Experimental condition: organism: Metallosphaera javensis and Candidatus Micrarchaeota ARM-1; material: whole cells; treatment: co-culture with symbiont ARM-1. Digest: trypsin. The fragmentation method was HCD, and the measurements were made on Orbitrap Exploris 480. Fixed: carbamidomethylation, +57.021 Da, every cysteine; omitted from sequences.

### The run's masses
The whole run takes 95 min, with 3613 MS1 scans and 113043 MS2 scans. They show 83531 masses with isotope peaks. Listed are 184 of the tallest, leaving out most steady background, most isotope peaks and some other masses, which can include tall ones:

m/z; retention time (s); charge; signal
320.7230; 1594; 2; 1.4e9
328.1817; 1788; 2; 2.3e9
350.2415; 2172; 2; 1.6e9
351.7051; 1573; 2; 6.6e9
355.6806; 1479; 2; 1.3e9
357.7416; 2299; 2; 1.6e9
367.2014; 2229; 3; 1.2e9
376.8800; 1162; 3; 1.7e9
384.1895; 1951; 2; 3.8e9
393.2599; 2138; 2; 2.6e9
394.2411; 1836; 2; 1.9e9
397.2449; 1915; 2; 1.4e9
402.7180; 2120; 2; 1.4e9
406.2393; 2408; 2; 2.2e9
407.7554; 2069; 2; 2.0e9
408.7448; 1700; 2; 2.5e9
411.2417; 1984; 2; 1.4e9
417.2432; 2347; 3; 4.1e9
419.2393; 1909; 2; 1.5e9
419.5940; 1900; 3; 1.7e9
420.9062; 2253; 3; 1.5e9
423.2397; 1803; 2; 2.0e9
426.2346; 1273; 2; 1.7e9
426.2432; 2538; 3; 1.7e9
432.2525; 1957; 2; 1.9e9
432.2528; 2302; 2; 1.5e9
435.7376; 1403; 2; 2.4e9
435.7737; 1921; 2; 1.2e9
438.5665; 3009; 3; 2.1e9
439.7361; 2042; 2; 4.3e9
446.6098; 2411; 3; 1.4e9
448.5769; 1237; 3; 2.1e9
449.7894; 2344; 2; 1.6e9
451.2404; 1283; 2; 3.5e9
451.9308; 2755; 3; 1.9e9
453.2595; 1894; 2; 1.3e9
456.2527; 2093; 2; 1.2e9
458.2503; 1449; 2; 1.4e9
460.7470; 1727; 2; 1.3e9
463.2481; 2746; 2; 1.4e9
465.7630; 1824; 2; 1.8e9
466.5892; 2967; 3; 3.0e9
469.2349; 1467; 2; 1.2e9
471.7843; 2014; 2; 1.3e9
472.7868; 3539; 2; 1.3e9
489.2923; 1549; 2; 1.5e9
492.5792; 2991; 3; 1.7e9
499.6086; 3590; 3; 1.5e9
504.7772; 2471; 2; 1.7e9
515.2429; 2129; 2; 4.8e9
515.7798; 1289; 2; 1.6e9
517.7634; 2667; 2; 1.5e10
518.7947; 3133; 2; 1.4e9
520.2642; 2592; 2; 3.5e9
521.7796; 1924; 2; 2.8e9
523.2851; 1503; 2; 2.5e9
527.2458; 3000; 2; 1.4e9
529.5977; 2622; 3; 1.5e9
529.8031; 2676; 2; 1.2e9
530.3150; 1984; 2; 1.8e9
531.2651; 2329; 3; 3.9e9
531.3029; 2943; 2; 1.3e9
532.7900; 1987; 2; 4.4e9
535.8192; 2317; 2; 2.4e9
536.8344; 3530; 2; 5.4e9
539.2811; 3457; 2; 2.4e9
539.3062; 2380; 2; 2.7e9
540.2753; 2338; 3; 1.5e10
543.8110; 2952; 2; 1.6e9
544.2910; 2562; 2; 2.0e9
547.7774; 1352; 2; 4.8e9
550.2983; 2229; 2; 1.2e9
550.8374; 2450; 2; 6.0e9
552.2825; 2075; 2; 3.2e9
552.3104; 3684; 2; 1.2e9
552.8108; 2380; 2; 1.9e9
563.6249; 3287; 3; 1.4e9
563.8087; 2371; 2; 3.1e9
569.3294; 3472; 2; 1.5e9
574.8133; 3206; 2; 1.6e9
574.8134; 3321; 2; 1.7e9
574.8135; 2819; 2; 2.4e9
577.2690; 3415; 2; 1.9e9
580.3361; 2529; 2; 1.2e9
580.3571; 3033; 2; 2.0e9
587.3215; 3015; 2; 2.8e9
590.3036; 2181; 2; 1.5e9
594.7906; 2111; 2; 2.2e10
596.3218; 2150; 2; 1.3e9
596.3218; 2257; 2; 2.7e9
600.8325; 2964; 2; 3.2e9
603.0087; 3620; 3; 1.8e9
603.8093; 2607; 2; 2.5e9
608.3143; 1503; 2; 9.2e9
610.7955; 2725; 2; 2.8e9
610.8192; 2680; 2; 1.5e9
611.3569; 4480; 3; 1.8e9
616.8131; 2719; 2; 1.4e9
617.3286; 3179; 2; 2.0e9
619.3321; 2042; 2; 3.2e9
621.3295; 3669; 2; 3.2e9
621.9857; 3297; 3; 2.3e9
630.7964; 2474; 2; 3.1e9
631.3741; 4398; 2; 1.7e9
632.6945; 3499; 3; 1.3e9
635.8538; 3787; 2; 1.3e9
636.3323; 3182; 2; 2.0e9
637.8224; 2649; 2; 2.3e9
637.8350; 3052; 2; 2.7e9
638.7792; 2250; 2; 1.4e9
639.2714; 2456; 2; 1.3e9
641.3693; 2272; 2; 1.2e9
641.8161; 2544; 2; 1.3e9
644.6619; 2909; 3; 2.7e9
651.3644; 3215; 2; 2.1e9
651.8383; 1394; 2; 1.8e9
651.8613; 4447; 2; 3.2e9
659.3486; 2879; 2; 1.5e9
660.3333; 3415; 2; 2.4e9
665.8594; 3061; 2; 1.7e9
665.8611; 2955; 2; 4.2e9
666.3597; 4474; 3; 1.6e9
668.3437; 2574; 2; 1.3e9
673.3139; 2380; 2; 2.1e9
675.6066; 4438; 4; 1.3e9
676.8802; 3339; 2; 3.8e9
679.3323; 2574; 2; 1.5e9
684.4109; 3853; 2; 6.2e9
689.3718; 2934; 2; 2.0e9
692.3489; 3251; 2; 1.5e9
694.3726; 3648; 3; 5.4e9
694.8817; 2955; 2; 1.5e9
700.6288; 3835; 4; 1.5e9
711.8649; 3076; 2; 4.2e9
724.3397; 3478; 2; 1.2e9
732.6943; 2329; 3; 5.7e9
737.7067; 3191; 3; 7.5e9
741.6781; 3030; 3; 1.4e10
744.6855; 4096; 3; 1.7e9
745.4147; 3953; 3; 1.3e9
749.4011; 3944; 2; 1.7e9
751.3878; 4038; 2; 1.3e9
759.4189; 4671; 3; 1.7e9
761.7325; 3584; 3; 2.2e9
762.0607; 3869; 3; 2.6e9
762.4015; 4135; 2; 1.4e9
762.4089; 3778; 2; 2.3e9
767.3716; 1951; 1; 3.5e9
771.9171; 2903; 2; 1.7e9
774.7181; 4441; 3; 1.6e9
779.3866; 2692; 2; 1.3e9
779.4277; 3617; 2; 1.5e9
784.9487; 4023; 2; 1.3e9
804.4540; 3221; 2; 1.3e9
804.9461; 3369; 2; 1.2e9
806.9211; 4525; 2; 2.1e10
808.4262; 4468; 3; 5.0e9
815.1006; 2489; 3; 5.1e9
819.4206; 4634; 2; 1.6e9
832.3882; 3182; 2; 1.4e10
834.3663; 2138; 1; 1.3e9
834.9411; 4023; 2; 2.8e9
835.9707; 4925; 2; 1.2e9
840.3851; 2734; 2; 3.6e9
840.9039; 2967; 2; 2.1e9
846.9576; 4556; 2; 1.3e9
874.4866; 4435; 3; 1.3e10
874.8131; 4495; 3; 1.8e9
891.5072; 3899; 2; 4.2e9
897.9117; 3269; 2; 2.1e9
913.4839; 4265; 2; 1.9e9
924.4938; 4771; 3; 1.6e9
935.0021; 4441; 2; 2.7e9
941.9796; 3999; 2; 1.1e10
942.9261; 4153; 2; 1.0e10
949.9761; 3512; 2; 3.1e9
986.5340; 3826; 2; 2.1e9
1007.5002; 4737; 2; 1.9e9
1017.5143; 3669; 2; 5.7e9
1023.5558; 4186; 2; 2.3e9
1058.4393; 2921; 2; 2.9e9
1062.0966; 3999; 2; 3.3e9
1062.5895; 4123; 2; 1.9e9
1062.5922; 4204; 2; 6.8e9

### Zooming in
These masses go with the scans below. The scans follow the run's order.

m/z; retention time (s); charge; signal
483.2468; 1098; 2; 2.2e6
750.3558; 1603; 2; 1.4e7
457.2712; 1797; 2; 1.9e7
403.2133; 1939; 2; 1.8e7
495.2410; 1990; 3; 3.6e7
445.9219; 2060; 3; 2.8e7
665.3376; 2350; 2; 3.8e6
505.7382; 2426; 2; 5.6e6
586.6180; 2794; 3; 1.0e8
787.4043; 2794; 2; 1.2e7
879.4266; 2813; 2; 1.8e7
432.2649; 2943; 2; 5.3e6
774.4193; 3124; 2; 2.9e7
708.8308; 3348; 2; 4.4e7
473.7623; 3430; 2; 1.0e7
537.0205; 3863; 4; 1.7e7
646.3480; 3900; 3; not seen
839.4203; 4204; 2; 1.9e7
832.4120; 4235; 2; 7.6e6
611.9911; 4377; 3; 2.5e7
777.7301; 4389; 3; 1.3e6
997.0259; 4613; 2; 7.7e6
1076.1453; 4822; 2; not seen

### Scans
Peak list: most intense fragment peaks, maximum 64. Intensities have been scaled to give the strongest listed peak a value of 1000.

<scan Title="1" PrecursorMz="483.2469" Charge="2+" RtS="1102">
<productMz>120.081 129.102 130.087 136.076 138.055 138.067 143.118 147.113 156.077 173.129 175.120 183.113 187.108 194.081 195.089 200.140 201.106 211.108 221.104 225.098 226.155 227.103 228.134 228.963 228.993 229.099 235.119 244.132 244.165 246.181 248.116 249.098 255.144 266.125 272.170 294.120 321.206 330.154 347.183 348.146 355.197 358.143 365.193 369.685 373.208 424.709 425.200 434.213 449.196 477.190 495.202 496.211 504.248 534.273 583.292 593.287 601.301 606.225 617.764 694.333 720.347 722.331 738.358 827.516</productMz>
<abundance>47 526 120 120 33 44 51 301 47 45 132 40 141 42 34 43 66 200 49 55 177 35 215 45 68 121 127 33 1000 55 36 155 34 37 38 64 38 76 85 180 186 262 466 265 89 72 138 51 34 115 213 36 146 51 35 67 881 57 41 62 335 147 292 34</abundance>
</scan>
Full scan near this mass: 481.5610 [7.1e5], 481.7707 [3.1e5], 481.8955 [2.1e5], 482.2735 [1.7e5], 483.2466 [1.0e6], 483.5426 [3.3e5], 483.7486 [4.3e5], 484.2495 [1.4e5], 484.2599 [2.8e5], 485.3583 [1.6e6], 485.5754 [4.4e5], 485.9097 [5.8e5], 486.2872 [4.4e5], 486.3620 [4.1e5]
Proposed peptide: VQHPMEPK, probability 0.99
Explained peaks:
129.102,y1-H2O
130.087,y1-NH3
147.113,y1
200.140,a2
201.106,internal PM-CO
211.108,b2-NH3
226.155,y2-H2O
227.103,internal EP
228.134,b2
229.099,internal PM
235.119,internal HP
244.165,y2
266.125,internal QH
347.183,b3-H2O
355.197,y3-H2O
358.143,internal PME
365.193,b3
369.685,y6++
373.208,y3
424.709,y7-H2O++
425.200,y7-NH3++
495.202,internal HPME
504.248,y4
583.292,y5-H2O
593.287,b5
601.301,y5
694.333,a6
720.347,y6-H2O
722.331,b6
738.358,y6

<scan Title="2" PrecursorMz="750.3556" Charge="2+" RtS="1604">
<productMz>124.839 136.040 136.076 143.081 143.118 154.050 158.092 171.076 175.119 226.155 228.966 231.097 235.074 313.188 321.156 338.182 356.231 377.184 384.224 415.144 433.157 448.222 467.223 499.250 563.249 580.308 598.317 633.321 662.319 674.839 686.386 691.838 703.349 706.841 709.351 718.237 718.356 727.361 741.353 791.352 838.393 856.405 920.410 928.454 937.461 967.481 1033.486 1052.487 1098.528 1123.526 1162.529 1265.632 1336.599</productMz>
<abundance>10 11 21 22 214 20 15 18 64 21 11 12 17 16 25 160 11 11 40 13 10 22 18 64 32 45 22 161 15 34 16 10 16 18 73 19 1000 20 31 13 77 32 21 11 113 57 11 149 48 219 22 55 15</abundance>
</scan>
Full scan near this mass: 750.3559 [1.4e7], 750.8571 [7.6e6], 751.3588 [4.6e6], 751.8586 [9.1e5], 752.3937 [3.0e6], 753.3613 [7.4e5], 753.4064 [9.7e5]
Proposed peptide: SM(ox)K(me)ADVEEIEYR, probability 0.90
Explained peaks:
136.076,imm(Y)
158.092,y1-NH3
171.076,b2-CH4SO
175.119,y1
235.074,b2
313.188,b3-CH4SO
321.156,y2-NH3
338.182,y2
377.184,b3
384.224,b4-CH4SO
448.222,b4
467.223,y3
499.250,b5-CH4SO
563.249,b5
580.308,y4
598.317,b6-CH4SO
633.321,y10++
662.319,b6
674.839,y11-CH4SO++
706.841,y11++
709.351,y5
718.356,precursor-CH4SO++
727.361,b7-CH4SO
741.353,precursor-H2O++
791.352,b7
838.393,y6
856.405,b8-CH4SO
920.410,b8
937.461,y7
1033.486,b9
1052.487,y8
1098.528,b10-CH4SO
1123.526,y9
1162.529,b10
1265.632,y10

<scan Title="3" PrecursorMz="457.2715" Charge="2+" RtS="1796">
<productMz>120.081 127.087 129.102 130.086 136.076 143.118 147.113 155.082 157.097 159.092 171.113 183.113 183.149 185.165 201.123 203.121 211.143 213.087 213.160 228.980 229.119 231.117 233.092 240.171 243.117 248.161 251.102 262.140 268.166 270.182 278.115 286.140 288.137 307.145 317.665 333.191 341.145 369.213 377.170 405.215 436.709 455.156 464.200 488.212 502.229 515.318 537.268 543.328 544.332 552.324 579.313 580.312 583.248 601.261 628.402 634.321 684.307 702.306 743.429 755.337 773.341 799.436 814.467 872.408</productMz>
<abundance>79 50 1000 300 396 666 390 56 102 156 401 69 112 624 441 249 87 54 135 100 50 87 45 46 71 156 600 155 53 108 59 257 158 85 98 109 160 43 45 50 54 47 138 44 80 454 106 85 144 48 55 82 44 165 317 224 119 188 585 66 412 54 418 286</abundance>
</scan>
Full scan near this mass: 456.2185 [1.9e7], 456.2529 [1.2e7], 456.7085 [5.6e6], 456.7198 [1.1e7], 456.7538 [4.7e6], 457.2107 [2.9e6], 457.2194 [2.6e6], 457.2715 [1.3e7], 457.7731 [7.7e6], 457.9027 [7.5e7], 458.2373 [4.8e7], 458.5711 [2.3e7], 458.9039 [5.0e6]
Proposed peptide: VADIGPITK, probability 0.95
Explained peaks:
129.102,y1-H2O
130.086,y1-NH3
143.118,a2
147.113,y1
171.113,b2
248.161,y2
268.166,internal IGP
286.140,b3
369.213,internal GPIT
515.318,y5
628.402,y6
743.429,y7
814.467,y8

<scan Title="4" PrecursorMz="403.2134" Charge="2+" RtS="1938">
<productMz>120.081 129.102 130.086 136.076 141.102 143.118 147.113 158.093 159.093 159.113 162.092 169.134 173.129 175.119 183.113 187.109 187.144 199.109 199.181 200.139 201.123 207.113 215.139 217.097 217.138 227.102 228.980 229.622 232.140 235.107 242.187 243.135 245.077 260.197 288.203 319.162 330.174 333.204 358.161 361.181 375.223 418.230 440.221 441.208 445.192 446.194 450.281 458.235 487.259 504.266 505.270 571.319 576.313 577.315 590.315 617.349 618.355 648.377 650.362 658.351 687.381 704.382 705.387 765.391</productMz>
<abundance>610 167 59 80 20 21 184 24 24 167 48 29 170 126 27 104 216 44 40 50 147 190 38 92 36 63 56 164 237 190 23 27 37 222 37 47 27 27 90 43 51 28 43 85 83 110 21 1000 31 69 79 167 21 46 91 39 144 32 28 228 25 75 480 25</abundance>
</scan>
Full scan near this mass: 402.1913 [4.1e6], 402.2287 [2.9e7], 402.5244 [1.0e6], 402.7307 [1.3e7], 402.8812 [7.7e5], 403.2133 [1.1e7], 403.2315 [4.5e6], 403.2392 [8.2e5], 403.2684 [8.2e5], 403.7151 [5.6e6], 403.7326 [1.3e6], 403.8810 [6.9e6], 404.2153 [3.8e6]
Proposed peptide: FSIPEGR, probability 0.99
Explained peaks:
120.081,imm(F)
158.093,y1-NH3
173.129,internal SI-CO
175.119,y1
183.113,internal SI-H2O
199.109,internal PE-CO
201.123,internal SI
207.113,a2
217.097,b2-H2O
227.102,internal PE
229.622,y4++
232.140,y2
235.107,b2
361.181,y3
440.221,y4-H2O
441.208,y4-NH3
458.235,y4
571.319,y5
658.351,y6

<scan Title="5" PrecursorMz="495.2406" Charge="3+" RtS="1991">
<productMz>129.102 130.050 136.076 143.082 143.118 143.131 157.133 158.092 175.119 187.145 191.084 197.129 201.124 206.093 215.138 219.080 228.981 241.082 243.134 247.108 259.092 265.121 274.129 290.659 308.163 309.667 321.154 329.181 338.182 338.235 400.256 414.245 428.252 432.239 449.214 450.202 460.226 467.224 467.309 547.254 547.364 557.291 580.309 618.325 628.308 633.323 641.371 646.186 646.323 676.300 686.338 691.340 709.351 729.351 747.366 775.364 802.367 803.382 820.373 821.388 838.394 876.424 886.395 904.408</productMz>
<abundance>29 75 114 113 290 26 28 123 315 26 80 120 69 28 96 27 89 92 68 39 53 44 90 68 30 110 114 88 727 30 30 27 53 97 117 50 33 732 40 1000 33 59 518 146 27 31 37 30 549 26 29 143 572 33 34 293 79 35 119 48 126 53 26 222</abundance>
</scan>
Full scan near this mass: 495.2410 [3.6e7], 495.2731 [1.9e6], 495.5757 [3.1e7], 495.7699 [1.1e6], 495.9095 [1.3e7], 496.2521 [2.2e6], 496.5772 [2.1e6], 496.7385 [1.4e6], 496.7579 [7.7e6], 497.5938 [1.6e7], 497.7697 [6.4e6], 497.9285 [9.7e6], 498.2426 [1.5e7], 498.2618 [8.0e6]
Compared with scan 2, the neutral mass is about 16.00 Da lighter. The peaks in common include that scan's y1, y2, y3, y4, y5, y6 and y10++. Shifted by that mass: that scan's b2 to 219.080, b5 to 547.254, b6 to 646.323, b7 to 775.364, b8 to 904.408.
Proposed peptide: SMK(me)ADVEEIEYR, probability 0.55; or SMKAD(me)VEEIEYR, probability 0.35
The fragments leave the site open.
Explained peaks under the best match:
136.076,imm(Y)
158.092,y1-NH3
175.119,y1
191.084,a2
215.138,internal EI-CO
219.080,b2
241.082,internal EE-H2O
243.134,internal EI
259.092,internal EE
274.129,b5++
290.659,y4++
321.154,y2-NH3
329.181,internal K(me)AD
338.182,y2
428.252,internal K(me)ADV
449.214,y3-H2O
450.202,y3-NH3
460.226,y7-H2O++
467.224,y3
547.254,b5
580.309,y4
618.325,a6
628.308,b6-H2O
633.323,y10++
646.323,b6
691.340,y5-H2O
709.351,y5
747.366,a7
775.364,b7
838.394,y6
886.395,b8-H2O
904.408,b8

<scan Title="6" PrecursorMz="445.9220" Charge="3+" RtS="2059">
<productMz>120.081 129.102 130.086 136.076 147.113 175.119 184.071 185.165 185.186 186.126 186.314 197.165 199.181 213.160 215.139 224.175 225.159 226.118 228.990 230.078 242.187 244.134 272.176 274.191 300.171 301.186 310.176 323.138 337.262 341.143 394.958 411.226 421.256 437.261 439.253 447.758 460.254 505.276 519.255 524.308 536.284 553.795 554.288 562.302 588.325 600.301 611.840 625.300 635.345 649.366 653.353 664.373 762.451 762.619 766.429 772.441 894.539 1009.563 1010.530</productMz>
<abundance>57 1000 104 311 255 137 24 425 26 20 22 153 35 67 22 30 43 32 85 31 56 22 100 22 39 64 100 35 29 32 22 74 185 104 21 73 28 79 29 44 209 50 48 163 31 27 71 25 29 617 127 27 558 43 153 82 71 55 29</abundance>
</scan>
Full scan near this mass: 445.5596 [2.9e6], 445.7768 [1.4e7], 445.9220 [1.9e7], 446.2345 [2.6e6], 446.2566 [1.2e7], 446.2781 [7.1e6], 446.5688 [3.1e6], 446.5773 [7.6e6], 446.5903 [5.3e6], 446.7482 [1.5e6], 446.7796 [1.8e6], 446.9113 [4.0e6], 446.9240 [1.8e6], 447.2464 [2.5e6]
Proposed peptide: LVNDKIELTYK, probability 0.99
Explained peaks:
129.102,y1-H2O
130.086,y1-NH3
136.076,imm(Y)
147.113,y1
185.165,a2
213.160,b2
310.176,y2
411.226,y3
439.253,y7-NH3++
505.276,y8++
524.308,y4
553.795,y9-NH3++
562.302,y9++
611.840,y10++
635.345,y5-H2O
653.353,y5
766.429,y6
894.539,y7
1009.563,y8

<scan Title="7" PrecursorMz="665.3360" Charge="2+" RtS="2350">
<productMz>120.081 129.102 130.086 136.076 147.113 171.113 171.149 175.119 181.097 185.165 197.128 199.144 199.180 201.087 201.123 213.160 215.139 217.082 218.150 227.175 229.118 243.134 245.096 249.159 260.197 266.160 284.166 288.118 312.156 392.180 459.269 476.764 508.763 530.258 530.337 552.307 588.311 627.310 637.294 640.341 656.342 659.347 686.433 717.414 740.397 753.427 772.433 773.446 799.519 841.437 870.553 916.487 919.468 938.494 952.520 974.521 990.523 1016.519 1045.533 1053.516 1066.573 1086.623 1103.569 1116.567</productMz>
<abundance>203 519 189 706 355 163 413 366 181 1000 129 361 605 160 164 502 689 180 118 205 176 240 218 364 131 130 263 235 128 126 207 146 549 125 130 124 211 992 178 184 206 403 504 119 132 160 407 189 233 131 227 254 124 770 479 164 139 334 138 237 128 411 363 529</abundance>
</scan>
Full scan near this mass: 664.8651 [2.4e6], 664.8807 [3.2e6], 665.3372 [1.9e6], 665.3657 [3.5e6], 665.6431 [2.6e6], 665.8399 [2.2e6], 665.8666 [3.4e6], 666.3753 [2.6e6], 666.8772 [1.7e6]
Proposed peptide: IYDPTLPPEER, probability 0.98
Explained peaks:
136.076,imm(Y)
175.119,y1
249.159,a2
392.180,b3
530.258,y4
627.310,y5
656.342,precursor-H2O++
740.397,y6
841.437,y7
938.494,y8
1053.516,y9

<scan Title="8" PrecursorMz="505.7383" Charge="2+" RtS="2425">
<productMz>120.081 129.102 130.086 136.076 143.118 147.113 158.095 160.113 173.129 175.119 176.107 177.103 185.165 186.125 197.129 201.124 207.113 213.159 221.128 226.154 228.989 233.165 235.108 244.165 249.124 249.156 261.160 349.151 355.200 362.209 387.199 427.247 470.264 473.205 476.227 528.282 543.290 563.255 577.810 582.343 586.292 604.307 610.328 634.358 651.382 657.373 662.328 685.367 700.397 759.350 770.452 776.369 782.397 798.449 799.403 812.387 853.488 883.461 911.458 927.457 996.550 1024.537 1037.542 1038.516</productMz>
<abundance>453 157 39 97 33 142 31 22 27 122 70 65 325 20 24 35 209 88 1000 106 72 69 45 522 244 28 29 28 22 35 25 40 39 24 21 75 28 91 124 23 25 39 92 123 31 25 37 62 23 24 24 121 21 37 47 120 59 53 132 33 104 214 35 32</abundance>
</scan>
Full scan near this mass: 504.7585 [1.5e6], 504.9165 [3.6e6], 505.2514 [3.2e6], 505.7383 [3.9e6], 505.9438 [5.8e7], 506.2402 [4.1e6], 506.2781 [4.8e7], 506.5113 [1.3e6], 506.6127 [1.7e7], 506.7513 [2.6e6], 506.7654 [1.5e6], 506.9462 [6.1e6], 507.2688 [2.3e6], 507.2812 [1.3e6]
Proposed peptide: SFNVSWDR, probability 0.98
Explained peaks:
120.081,imm(F)
158.095,y1-NH3
175.119,y1
207.113,a2
235.108,b2
349.151,b3
476.227,y3
563.255,y4
662.328,y5
759.350,y6-NH3
776.369,y6

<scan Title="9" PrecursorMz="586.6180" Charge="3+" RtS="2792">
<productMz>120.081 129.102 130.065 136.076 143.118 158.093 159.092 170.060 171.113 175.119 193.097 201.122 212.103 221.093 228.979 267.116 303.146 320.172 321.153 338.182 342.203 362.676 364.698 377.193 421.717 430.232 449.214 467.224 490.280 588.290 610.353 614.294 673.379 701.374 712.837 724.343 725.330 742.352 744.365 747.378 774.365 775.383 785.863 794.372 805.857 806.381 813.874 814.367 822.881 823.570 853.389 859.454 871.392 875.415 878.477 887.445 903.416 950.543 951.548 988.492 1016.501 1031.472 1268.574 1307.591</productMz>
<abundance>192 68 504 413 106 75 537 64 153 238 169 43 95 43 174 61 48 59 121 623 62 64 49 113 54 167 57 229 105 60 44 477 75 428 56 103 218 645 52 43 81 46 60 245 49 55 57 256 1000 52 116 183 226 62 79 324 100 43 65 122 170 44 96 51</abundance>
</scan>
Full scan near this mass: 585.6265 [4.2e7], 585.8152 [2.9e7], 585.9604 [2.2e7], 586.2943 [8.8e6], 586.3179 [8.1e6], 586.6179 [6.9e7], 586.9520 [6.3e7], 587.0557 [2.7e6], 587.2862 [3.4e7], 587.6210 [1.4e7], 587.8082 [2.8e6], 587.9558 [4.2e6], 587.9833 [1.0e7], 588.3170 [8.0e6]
Proposed peptide: LGYRPNWEQFEYR, probability 0.99
Explained peaks:
120.081,imm(F)
136.076,imm(Y)
143.118,a2
158.093,y1-NH3
159.092,imm(W)
171.113,b2
175.119,y1
193.097,internal GY-CO
212.103,internal PN
221.093,internal GY
320.172,y2-H2O
321.153,y2-NH3
338.182,y2
362.676,y5-H2O++
377.193,internal GYR
449.214,y3-H2O
467.224,y3
490.280,b4
614.294,y4
673.379,a6
701.374,b6
712.837,y10++
724.343,y5-H2O
725.330,y5-NH3
742.352,y5
785.863,y11-NH3++
794.372,y11++
813.874,y12-H2O++
814.367,y12-NH3++
822.881,y12++
853.389,y6-H2O
859.454,a7
871.392,y6
887.445,b7
1016.501,b8
1268.574,y9

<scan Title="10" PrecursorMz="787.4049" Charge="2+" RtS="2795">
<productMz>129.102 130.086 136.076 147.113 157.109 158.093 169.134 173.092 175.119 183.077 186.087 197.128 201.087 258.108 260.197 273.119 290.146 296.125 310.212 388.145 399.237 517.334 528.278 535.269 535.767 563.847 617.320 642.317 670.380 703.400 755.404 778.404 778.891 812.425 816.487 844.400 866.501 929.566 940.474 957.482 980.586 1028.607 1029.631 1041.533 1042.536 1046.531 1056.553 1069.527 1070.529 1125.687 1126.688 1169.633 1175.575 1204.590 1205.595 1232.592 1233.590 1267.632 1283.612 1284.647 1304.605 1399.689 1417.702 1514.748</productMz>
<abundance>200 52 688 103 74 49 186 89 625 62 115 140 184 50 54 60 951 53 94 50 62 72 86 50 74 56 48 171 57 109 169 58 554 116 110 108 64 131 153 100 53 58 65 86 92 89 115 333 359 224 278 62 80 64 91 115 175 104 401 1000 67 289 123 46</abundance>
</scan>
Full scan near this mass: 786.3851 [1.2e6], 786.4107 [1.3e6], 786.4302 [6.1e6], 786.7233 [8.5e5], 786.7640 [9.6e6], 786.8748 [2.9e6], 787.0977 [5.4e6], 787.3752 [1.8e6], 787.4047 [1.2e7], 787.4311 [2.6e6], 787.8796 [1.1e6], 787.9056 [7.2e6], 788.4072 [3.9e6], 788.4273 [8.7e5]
Proposed peptide: unknown

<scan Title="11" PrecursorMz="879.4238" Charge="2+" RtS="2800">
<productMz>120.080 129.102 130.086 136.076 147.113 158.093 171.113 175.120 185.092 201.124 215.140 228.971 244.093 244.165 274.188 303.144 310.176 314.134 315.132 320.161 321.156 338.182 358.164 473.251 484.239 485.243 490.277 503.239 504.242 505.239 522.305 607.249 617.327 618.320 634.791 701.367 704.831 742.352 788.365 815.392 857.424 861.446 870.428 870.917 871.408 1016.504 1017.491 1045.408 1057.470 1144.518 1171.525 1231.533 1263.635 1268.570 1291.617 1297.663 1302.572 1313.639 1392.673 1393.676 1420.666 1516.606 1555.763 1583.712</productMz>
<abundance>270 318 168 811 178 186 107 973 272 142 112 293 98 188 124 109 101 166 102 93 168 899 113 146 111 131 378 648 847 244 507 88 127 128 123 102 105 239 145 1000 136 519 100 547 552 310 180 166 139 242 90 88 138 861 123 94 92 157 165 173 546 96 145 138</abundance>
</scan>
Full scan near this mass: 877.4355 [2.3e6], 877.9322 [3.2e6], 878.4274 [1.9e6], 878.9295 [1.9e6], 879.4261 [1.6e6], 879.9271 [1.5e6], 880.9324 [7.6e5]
The same neutral mass as scan 9, in a different charge state and at about the same time. Recurring here: scan 9's b4, b6, b8, y1, y2, y5, y6 and y9.
Proposed peptide: LGYRPNWEQFEYR, probability 0.99
Explained peaks:
120.080,imm(F)
136.076,imm(Y)
158.093,y1-NH3
171.113,b2
175.120,y1
321.156,y2-NH3
338.182,y2
473.251,b4-NH3
490.277,b4
634.791,y9++
701.367,b6
742.352,y5
870.428,precursor-H2O++
870.917,precursor-NH3++
871.408,y6
1016.504,b8
1057.470,y7
1171.525,y8
1263.635,a10
1268.570,y9
1291.617,b10
1392.673,a11
1393.676,a11 13C
1420.666,b11
1583.712,b12

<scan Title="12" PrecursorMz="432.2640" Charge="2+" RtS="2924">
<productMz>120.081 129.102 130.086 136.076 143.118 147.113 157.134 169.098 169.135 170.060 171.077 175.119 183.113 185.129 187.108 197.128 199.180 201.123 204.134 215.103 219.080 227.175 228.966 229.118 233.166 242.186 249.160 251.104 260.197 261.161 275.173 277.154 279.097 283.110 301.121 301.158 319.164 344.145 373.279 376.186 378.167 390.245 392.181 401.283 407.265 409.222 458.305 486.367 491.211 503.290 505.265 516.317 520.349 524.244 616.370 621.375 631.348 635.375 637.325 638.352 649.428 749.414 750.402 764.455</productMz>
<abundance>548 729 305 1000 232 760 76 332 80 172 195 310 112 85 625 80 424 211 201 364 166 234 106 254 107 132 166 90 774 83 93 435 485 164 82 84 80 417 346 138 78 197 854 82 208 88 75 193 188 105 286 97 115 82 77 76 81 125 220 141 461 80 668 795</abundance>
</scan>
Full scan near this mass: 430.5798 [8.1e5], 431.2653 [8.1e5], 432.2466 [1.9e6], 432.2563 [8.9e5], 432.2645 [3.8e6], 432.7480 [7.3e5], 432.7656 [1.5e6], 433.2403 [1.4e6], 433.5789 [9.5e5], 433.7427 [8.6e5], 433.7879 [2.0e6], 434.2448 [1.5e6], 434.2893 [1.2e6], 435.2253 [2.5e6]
Proposed peptide: VDYLILK, probability 0.99
Explained peaks:
129.102,y1-H2O
130.086,y1-NH3
136.076,imm(Y)
147.113,y1
187.108,a2
215.103,b2
242.186,y2-H2O
260.197,y2
373.279,y3
378.167,b3
392.181,internal DYL
486.367,y4
505.265,internal DYLI
649.428,y5
764.455,y6

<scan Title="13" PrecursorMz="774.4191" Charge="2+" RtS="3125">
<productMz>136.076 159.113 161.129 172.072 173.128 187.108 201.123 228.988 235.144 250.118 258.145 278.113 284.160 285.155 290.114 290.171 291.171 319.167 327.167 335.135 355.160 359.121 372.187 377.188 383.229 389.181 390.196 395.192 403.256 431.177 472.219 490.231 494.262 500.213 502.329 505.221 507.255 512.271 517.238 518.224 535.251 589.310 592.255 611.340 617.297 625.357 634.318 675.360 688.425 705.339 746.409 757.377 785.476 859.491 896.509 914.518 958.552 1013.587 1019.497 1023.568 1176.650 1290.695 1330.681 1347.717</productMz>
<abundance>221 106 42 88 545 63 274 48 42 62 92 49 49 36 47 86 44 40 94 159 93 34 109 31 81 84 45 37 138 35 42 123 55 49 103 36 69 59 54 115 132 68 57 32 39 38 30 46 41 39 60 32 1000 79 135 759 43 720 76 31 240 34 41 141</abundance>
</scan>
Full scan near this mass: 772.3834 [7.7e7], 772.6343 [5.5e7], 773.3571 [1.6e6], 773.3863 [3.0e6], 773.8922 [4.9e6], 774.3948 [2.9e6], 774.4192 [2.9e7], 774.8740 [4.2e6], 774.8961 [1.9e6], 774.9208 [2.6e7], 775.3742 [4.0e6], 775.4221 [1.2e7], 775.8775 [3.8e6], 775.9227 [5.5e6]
Proposed peptide: SLGNYVEPSVVIEK(me), probability 0.80; or SLGNYVEPSVVIE(me)K, probability 0.10
The fragments leave the site open.
Explained peaks under the best match:
136.076,imm(Y)
159.113,internal SV-CO
161.129,y1
172.072,internal GN
173.128,a2
187.108,internal SV
201.123,b2
250.118,internal NY-CO
258.145,b3
278.113,internal NY
284.160,internal PSV
285.155,internal LGN
290.171,y2
335.135,internal GNY
355.160,b4-NH3
372.187,b4
383.229,internal PSVV
403.256,y3
502.329,y4
507.255,a5
517.238,b5-H2O
518.224,b5-NH3
535.251,b5
617.297,b6-NH3
625.357,internal PSVVIE
634.318,b6
688.425,y6
785.476,y7
896.509,y8-H2O
914.518,y8
1013.587,y9
1176.650,y10
1290.695,y11
1330.681,y12-NH3
1347.717,y12

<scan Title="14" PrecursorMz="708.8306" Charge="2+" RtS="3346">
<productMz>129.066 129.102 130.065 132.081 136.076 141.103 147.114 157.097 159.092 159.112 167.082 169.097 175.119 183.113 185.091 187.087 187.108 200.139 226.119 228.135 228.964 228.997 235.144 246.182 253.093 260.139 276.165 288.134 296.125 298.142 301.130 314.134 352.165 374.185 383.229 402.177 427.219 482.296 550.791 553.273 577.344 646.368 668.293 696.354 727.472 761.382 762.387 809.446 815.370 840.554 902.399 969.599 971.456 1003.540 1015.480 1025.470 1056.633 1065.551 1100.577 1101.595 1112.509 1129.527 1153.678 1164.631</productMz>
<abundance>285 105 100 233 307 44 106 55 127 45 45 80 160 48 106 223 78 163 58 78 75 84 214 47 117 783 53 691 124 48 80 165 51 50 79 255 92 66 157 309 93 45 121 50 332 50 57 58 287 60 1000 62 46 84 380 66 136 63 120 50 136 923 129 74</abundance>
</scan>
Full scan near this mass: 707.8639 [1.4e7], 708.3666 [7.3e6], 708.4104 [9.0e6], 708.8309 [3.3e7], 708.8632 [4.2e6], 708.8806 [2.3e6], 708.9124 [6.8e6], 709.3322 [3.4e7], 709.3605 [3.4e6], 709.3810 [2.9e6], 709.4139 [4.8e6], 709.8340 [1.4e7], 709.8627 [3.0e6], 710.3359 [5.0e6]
Proposed peptide: TWNISFDNYTR, probability 0.99
Explained peaks:
136.076,imm(Y)
159.092,imm(W)
175.119,y1
200.139,internal NI-CO
228.135,internal NI
260.139,a2
276.165,y2
288.134,b2
301.130,internal WN
374.185,a3
402.177,b3
553.273,y4
668.293,y5
815.370,y6
902.399,y7
1015.480,y8
1112.509,y9-NH3
1129.527,y9

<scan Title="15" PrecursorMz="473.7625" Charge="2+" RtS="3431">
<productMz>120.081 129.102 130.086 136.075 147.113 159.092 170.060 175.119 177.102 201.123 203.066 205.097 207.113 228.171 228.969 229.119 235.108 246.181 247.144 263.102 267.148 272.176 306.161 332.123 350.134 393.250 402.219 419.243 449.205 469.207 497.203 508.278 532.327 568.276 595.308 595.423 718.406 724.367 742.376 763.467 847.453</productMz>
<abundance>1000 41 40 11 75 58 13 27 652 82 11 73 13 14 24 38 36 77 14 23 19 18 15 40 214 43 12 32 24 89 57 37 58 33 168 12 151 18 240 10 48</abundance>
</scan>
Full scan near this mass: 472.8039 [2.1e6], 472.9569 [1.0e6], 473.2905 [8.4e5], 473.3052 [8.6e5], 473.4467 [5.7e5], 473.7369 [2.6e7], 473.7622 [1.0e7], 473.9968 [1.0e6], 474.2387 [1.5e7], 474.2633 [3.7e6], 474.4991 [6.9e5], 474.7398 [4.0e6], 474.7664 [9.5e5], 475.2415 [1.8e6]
Proposed peptide: VEWLLMR, probability 0.90
Explained peaks:
159.092,imm(W)
175.119,y1
201.123,a2
229.119,b2
306.161,y2
402.219,y3-NH3
419.243,y3
532.327,y4
718.406,y5
847.453,y6

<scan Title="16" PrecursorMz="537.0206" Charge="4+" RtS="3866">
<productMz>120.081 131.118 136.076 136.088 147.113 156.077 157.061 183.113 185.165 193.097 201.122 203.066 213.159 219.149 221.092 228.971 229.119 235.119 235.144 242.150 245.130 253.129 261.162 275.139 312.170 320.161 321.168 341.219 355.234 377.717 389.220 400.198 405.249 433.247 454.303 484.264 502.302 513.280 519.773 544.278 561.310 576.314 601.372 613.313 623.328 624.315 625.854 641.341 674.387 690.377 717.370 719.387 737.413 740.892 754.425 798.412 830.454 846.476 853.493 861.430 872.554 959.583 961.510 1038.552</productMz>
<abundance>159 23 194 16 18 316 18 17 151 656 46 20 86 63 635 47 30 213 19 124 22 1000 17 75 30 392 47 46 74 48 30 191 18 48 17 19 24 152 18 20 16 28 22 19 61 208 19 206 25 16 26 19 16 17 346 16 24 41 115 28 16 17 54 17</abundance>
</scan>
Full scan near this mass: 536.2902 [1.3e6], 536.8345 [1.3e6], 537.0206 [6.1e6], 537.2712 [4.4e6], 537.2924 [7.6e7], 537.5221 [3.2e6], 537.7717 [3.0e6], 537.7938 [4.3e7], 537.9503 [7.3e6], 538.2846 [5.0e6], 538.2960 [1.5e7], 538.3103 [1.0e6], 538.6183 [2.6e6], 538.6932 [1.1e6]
Proposed peptide: FVSDTDTEVIAHLIEHYR, probability 0.90
Explained peaks:
120.081,imm(F)
136.076,imm(Y)
219.149,a2
484.264,y7++
519.773,y8++
576.314,y9++
625.854,y10++
690.377,y11++
717.370,y5
740.892,y12++
798.412,y13++
830.454,y6
1038.552,y8

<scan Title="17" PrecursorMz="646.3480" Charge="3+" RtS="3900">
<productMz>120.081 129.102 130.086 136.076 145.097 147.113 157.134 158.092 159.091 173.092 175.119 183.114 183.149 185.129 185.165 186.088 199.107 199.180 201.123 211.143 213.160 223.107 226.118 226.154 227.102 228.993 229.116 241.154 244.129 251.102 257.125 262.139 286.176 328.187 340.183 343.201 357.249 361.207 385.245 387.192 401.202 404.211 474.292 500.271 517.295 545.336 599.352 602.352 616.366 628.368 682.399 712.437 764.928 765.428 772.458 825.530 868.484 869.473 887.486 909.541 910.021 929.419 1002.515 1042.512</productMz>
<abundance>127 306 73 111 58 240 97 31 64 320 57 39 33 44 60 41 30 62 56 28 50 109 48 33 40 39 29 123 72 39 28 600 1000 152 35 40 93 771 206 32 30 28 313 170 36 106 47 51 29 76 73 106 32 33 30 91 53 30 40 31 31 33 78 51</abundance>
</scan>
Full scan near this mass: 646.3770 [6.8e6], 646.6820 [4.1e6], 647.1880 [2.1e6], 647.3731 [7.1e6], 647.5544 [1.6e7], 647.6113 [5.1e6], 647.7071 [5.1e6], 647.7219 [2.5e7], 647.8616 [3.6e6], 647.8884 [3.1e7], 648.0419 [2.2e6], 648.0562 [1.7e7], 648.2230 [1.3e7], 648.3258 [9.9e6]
Proposed peptide: KPELIEDLMWHTVGLR, probability 0.90
Explained peaks:
158.092,y1-NH3
159.091,imm(W)
175.119,y1
226.154,b2
404.211,b7-H2O++
500.271,y8++
545.336,y5
682.399,y6
868.484,y7

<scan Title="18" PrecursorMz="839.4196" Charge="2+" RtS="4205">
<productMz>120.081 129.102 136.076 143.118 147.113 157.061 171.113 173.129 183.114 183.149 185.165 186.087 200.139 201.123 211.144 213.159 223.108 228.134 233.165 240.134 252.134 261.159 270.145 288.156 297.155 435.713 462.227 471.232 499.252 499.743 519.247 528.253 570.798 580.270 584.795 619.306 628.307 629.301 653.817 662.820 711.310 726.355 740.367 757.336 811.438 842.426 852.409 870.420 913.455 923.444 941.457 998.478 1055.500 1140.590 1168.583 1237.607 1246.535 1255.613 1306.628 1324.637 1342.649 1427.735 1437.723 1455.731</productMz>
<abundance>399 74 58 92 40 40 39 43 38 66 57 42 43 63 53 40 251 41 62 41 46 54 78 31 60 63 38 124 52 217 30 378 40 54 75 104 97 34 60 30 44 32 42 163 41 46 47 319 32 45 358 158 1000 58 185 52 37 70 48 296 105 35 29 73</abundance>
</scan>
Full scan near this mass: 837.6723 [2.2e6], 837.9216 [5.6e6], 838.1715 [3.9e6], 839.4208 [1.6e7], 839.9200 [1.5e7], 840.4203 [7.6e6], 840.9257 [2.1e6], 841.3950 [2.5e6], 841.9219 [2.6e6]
Proposed peptide: K(me)GPSDEEIAGGLSSLFG, probability 0.80; or KGPSD(me)EEIAGGLSSLFG, probability 0.05
The fragments leave the site open.
Explained peaks under the best match:
120.081,imm(F)
143.118,internal GL-CO
171.113,internal GL
173.129,internal LS-CO
183.114,b2-NH3
186.087,internal AGG
200.139,b2
201.123,internal LS
223.108,y2
228.134,internal GGL
233.165,internal LF-CO
261.159,internal LF
270.145,internal LSS-H2O
288.156,internal LSS
435.713,b8++
462.227,b9-H2O++
471.232,b9++
499.252,b5
499.743,b10++
519.247,b11-H2O++
528.253,b11++
584.795,b12++
619.306,b13-H2O++
628.307,b13++
662.820,b14-H2O++
757.336,b7
842.426,a8
852.409,b8-H2O
870.420,b8
923.444,b9-H2O
941.457,b9
998.478,b10
1055.500,b11
1140.590,a12
1168.583,b12
1237.607,b13-H2O
1255.613,b13
1324.637,b14-H2O
1342.649,b14
1427.735,a15
1437.723,b15-H2O
1455.731,b15

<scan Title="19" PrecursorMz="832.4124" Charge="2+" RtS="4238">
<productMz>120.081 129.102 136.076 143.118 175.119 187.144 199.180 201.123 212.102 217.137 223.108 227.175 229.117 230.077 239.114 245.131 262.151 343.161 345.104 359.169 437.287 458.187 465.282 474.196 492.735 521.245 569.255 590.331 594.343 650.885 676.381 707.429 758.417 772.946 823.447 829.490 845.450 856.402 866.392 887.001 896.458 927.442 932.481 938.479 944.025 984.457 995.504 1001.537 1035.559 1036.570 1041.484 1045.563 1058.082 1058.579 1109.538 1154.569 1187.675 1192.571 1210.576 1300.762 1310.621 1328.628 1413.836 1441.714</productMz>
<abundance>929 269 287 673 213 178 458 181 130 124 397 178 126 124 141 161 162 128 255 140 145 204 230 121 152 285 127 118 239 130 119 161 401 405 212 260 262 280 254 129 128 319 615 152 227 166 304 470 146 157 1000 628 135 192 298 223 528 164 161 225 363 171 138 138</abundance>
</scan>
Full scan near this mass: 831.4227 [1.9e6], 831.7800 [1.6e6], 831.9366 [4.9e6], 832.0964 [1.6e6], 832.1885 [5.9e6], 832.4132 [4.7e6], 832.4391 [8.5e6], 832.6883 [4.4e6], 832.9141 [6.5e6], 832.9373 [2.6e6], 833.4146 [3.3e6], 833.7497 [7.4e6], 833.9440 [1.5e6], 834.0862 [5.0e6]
Proposed peptide: KGPSDEEIAGGLSSLFG, probability 0.90
Explained peaks:
120.081,imm(F)
223.108,y2
492.735,b10++
521.245,b11++
856.402,b8
927.442,b9
984.457,b10
1041.484,b11
1154.569,b12
1310.621,b14-H2O
1328.628,b14
1441.714,b15

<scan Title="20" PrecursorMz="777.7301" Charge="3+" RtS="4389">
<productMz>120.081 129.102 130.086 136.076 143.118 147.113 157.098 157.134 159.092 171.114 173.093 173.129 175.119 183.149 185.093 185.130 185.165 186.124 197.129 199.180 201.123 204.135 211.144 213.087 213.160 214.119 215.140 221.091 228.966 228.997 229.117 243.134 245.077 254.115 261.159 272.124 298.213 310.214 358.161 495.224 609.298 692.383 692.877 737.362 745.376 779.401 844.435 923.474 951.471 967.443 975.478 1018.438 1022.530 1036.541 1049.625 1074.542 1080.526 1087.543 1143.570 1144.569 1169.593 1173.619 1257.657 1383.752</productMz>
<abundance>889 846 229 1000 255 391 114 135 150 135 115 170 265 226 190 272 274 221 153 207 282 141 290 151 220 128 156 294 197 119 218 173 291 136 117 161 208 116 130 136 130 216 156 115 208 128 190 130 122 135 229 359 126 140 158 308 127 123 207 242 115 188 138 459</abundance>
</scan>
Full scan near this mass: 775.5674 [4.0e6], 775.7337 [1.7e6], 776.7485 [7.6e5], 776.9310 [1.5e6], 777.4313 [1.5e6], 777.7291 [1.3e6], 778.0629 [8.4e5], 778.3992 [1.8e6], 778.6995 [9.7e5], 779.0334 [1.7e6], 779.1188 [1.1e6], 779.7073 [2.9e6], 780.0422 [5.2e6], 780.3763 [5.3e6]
Proposed peptide: YGIEDEQLPLVVMVHLCSTK, probability 0.90
Explained peaks:
129.102,y1-H2O
130.086,y1-NH3
136.076,imm(Y)
147.113,y1
159.092,y3-H2O++
221.091,b2
310.214,internal PLV
358.161,internal IED
495.224,y4
692.383,y12++
745.376,y6
844.435,y7
975.478,y8
1074.542,y9
1173.619,y10
1257.657,b11
1383.752,y12

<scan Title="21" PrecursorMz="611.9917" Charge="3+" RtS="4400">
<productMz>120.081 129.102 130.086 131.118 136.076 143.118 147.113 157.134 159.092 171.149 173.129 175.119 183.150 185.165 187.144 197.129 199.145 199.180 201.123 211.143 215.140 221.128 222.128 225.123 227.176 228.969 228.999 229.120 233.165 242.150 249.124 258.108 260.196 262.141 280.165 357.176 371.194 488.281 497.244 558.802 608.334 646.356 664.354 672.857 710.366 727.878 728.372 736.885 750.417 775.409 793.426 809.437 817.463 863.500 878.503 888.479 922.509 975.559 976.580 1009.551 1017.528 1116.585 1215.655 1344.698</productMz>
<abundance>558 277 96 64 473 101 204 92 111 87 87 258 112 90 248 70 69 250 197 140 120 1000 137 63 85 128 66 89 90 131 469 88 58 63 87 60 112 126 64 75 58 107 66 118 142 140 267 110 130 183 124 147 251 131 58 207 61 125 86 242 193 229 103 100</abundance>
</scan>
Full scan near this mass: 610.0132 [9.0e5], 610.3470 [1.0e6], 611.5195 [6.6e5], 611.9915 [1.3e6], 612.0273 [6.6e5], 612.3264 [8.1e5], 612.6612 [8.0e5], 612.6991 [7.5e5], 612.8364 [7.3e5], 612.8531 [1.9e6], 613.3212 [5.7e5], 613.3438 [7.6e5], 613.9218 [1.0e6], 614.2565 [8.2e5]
Proposed peptide: TFLQEVVELEKEVDR, probability 0.99
Explained peaks:
120.081,imm(F)
171.149,internal VV-CO
175.119,y1
199.145,internal VV
201.123,internal EV-CO
221.128,a2
229.120,internal EV
242.150,internal LQ
249.124,b2
258.108,internal QE
357.176,internal QEV
371.194,internal LQE
558.802,y9++
608.334,y10++
646.356,y5
664.354,y11-NH3++
672.857,y11++
727.878,y12-H2O++
728.372,y12-NH3++
736.885,y12++
775.409,y6
793.426,y13++
888.479,y7
1017.528,y8
1116.585,y9
1215.655,y10
1344.698,y11

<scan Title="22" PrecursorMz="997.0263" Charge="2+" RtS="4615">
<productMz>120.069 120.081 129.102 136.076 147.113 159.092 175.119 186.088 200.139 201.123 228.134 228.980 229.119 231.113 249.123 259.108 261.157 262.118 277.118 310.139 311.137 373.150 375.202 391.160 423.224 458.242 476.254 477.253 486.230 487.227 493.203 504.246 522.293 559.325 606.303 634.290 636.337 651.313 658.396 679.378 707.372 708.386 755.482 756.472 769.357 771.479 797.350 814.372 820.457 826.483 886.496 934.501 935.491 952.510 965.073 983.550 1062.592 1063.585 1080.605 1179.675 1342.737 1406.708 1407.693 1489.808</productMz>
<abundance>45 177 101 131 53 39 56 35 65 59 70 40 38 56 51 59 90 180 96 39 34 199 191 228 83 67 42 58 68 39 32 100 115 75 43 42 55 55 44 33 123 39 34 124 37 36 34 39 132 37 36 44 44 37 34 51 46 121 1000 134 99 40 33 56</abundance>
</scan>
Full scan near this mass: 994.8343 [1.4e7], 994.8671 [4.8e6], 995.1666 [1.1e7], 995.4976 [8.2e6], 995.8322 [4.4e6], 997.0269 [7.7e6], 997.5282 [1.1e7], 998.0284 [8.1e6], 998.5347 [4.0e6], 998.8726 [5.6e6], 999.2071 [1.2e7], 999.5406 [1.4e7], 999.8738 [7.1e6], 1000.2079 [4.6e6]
Proposed peptide: EFNLFYVPPDIVNAINK, probability 0.99
Explained peaks:
120.081,imm(F)
129.102,y1-H2O
136.076,imm(Y)
147.113,y1
186.088,internal NA
200.139,internal NL-CO
201.123,internal DI-CO
228.134,internal NL
229.119,internal DI
249.123,a2
259.108,b2-H2O
261.157,y2
262.118,internal FN
277.118,b2
310.139,internal PPD
311.137,internal FY
373.150,b3-H2O
375.202,internal FNL
391.160,b3
423.224,internal PPDI
476.254,a4
486.230,b4-H2O
487.227,b4-NH3
504.246,b4
522.293,internal PPDIV
559.325,y5
634.290,b5-NH3
636.337,internal PPDIVN
651.313,b5
658.396,y6
771.479,y7
797.350,b6-NH3
814.372,b6
886.496,y8
983.550,y9
1062.592,y10-H2O
1063.585,y10-NH3
1080.605,y10
1179.675,y11
1342.737,y12
1489.808,y13

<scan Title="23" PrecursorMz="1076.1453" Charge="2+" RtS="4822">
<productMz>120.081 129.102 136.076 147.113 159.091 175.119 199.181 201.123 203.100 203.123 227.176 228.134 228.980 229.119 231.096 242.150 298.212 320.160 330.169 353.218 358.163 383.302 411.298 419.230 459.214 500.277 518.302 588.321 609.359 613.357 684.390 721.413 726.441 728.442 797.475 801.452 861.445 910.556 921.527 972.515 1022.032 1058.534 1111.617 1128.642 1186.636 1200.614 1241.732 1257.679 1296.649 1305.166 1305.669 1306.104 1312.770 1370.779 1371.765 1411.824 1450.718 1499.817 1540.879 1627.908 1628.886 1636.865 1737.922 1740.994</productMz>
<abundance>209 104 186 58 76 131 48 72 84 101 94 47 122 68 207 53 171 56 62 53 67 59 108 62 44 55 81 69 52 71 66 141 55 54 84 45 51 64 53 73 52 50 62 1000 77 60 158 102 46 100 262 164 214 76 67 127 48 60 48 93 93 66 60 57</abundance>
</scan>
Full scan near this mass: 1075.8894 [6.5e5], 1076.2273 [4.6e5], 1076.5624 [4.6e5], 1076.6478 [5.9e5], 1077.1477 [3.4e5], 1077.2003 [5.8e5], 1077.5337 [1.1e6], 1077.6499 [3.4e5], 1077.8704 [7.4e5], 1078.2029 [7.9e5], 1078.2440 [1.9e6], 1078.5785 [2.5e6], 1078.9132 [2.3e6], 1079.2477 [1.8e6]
Proposed peptide: unidentified

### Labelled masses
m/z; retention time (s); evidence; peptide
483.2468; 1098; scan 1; VQHPMEPK
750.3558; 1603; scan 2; SM(ox)K(me)ADVEEIEYR
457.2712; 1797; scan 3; VADIGPITK
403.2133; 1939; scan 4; FSIPEGR
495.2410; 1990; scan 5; SMK(me)ADVEEIEYR (site uncertain)
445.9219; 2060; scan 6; LVNDKIELTYK
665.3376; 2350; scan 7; IYDPTLPPEER
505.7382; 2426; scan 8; SFNVSWDR
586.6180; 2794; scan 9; LGYRPNWEQFEYR
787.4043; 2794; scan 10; unlabelled
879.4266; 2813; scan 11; LGYRPNWEQFEYR
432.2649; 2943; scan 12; VDYLILK
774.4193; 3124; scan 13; SLGNYVEPSVVIEK(me) (site uncertain)
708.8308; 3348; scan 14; TWNISFDNYTR
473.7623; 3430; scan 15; VEWLLMR
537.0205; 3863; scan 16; FVSDTDTEVIAHLIEHYR
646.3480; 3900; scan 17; KPELIEDLMWHTVGLR
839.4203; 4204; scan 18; K(me)GPSDEEIAGGLSSLFG (site uncertain)
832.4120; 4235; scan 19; KGPSDEEIAGGLSSLFG
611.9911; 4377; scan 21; TFLQEVVELEKEVDR
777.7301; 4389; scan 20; YGIEDEQLPLVVMVHLCSTK
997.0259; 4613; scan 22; EFNLFYVPPDIVNAINK
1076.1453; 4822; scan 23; unlabelled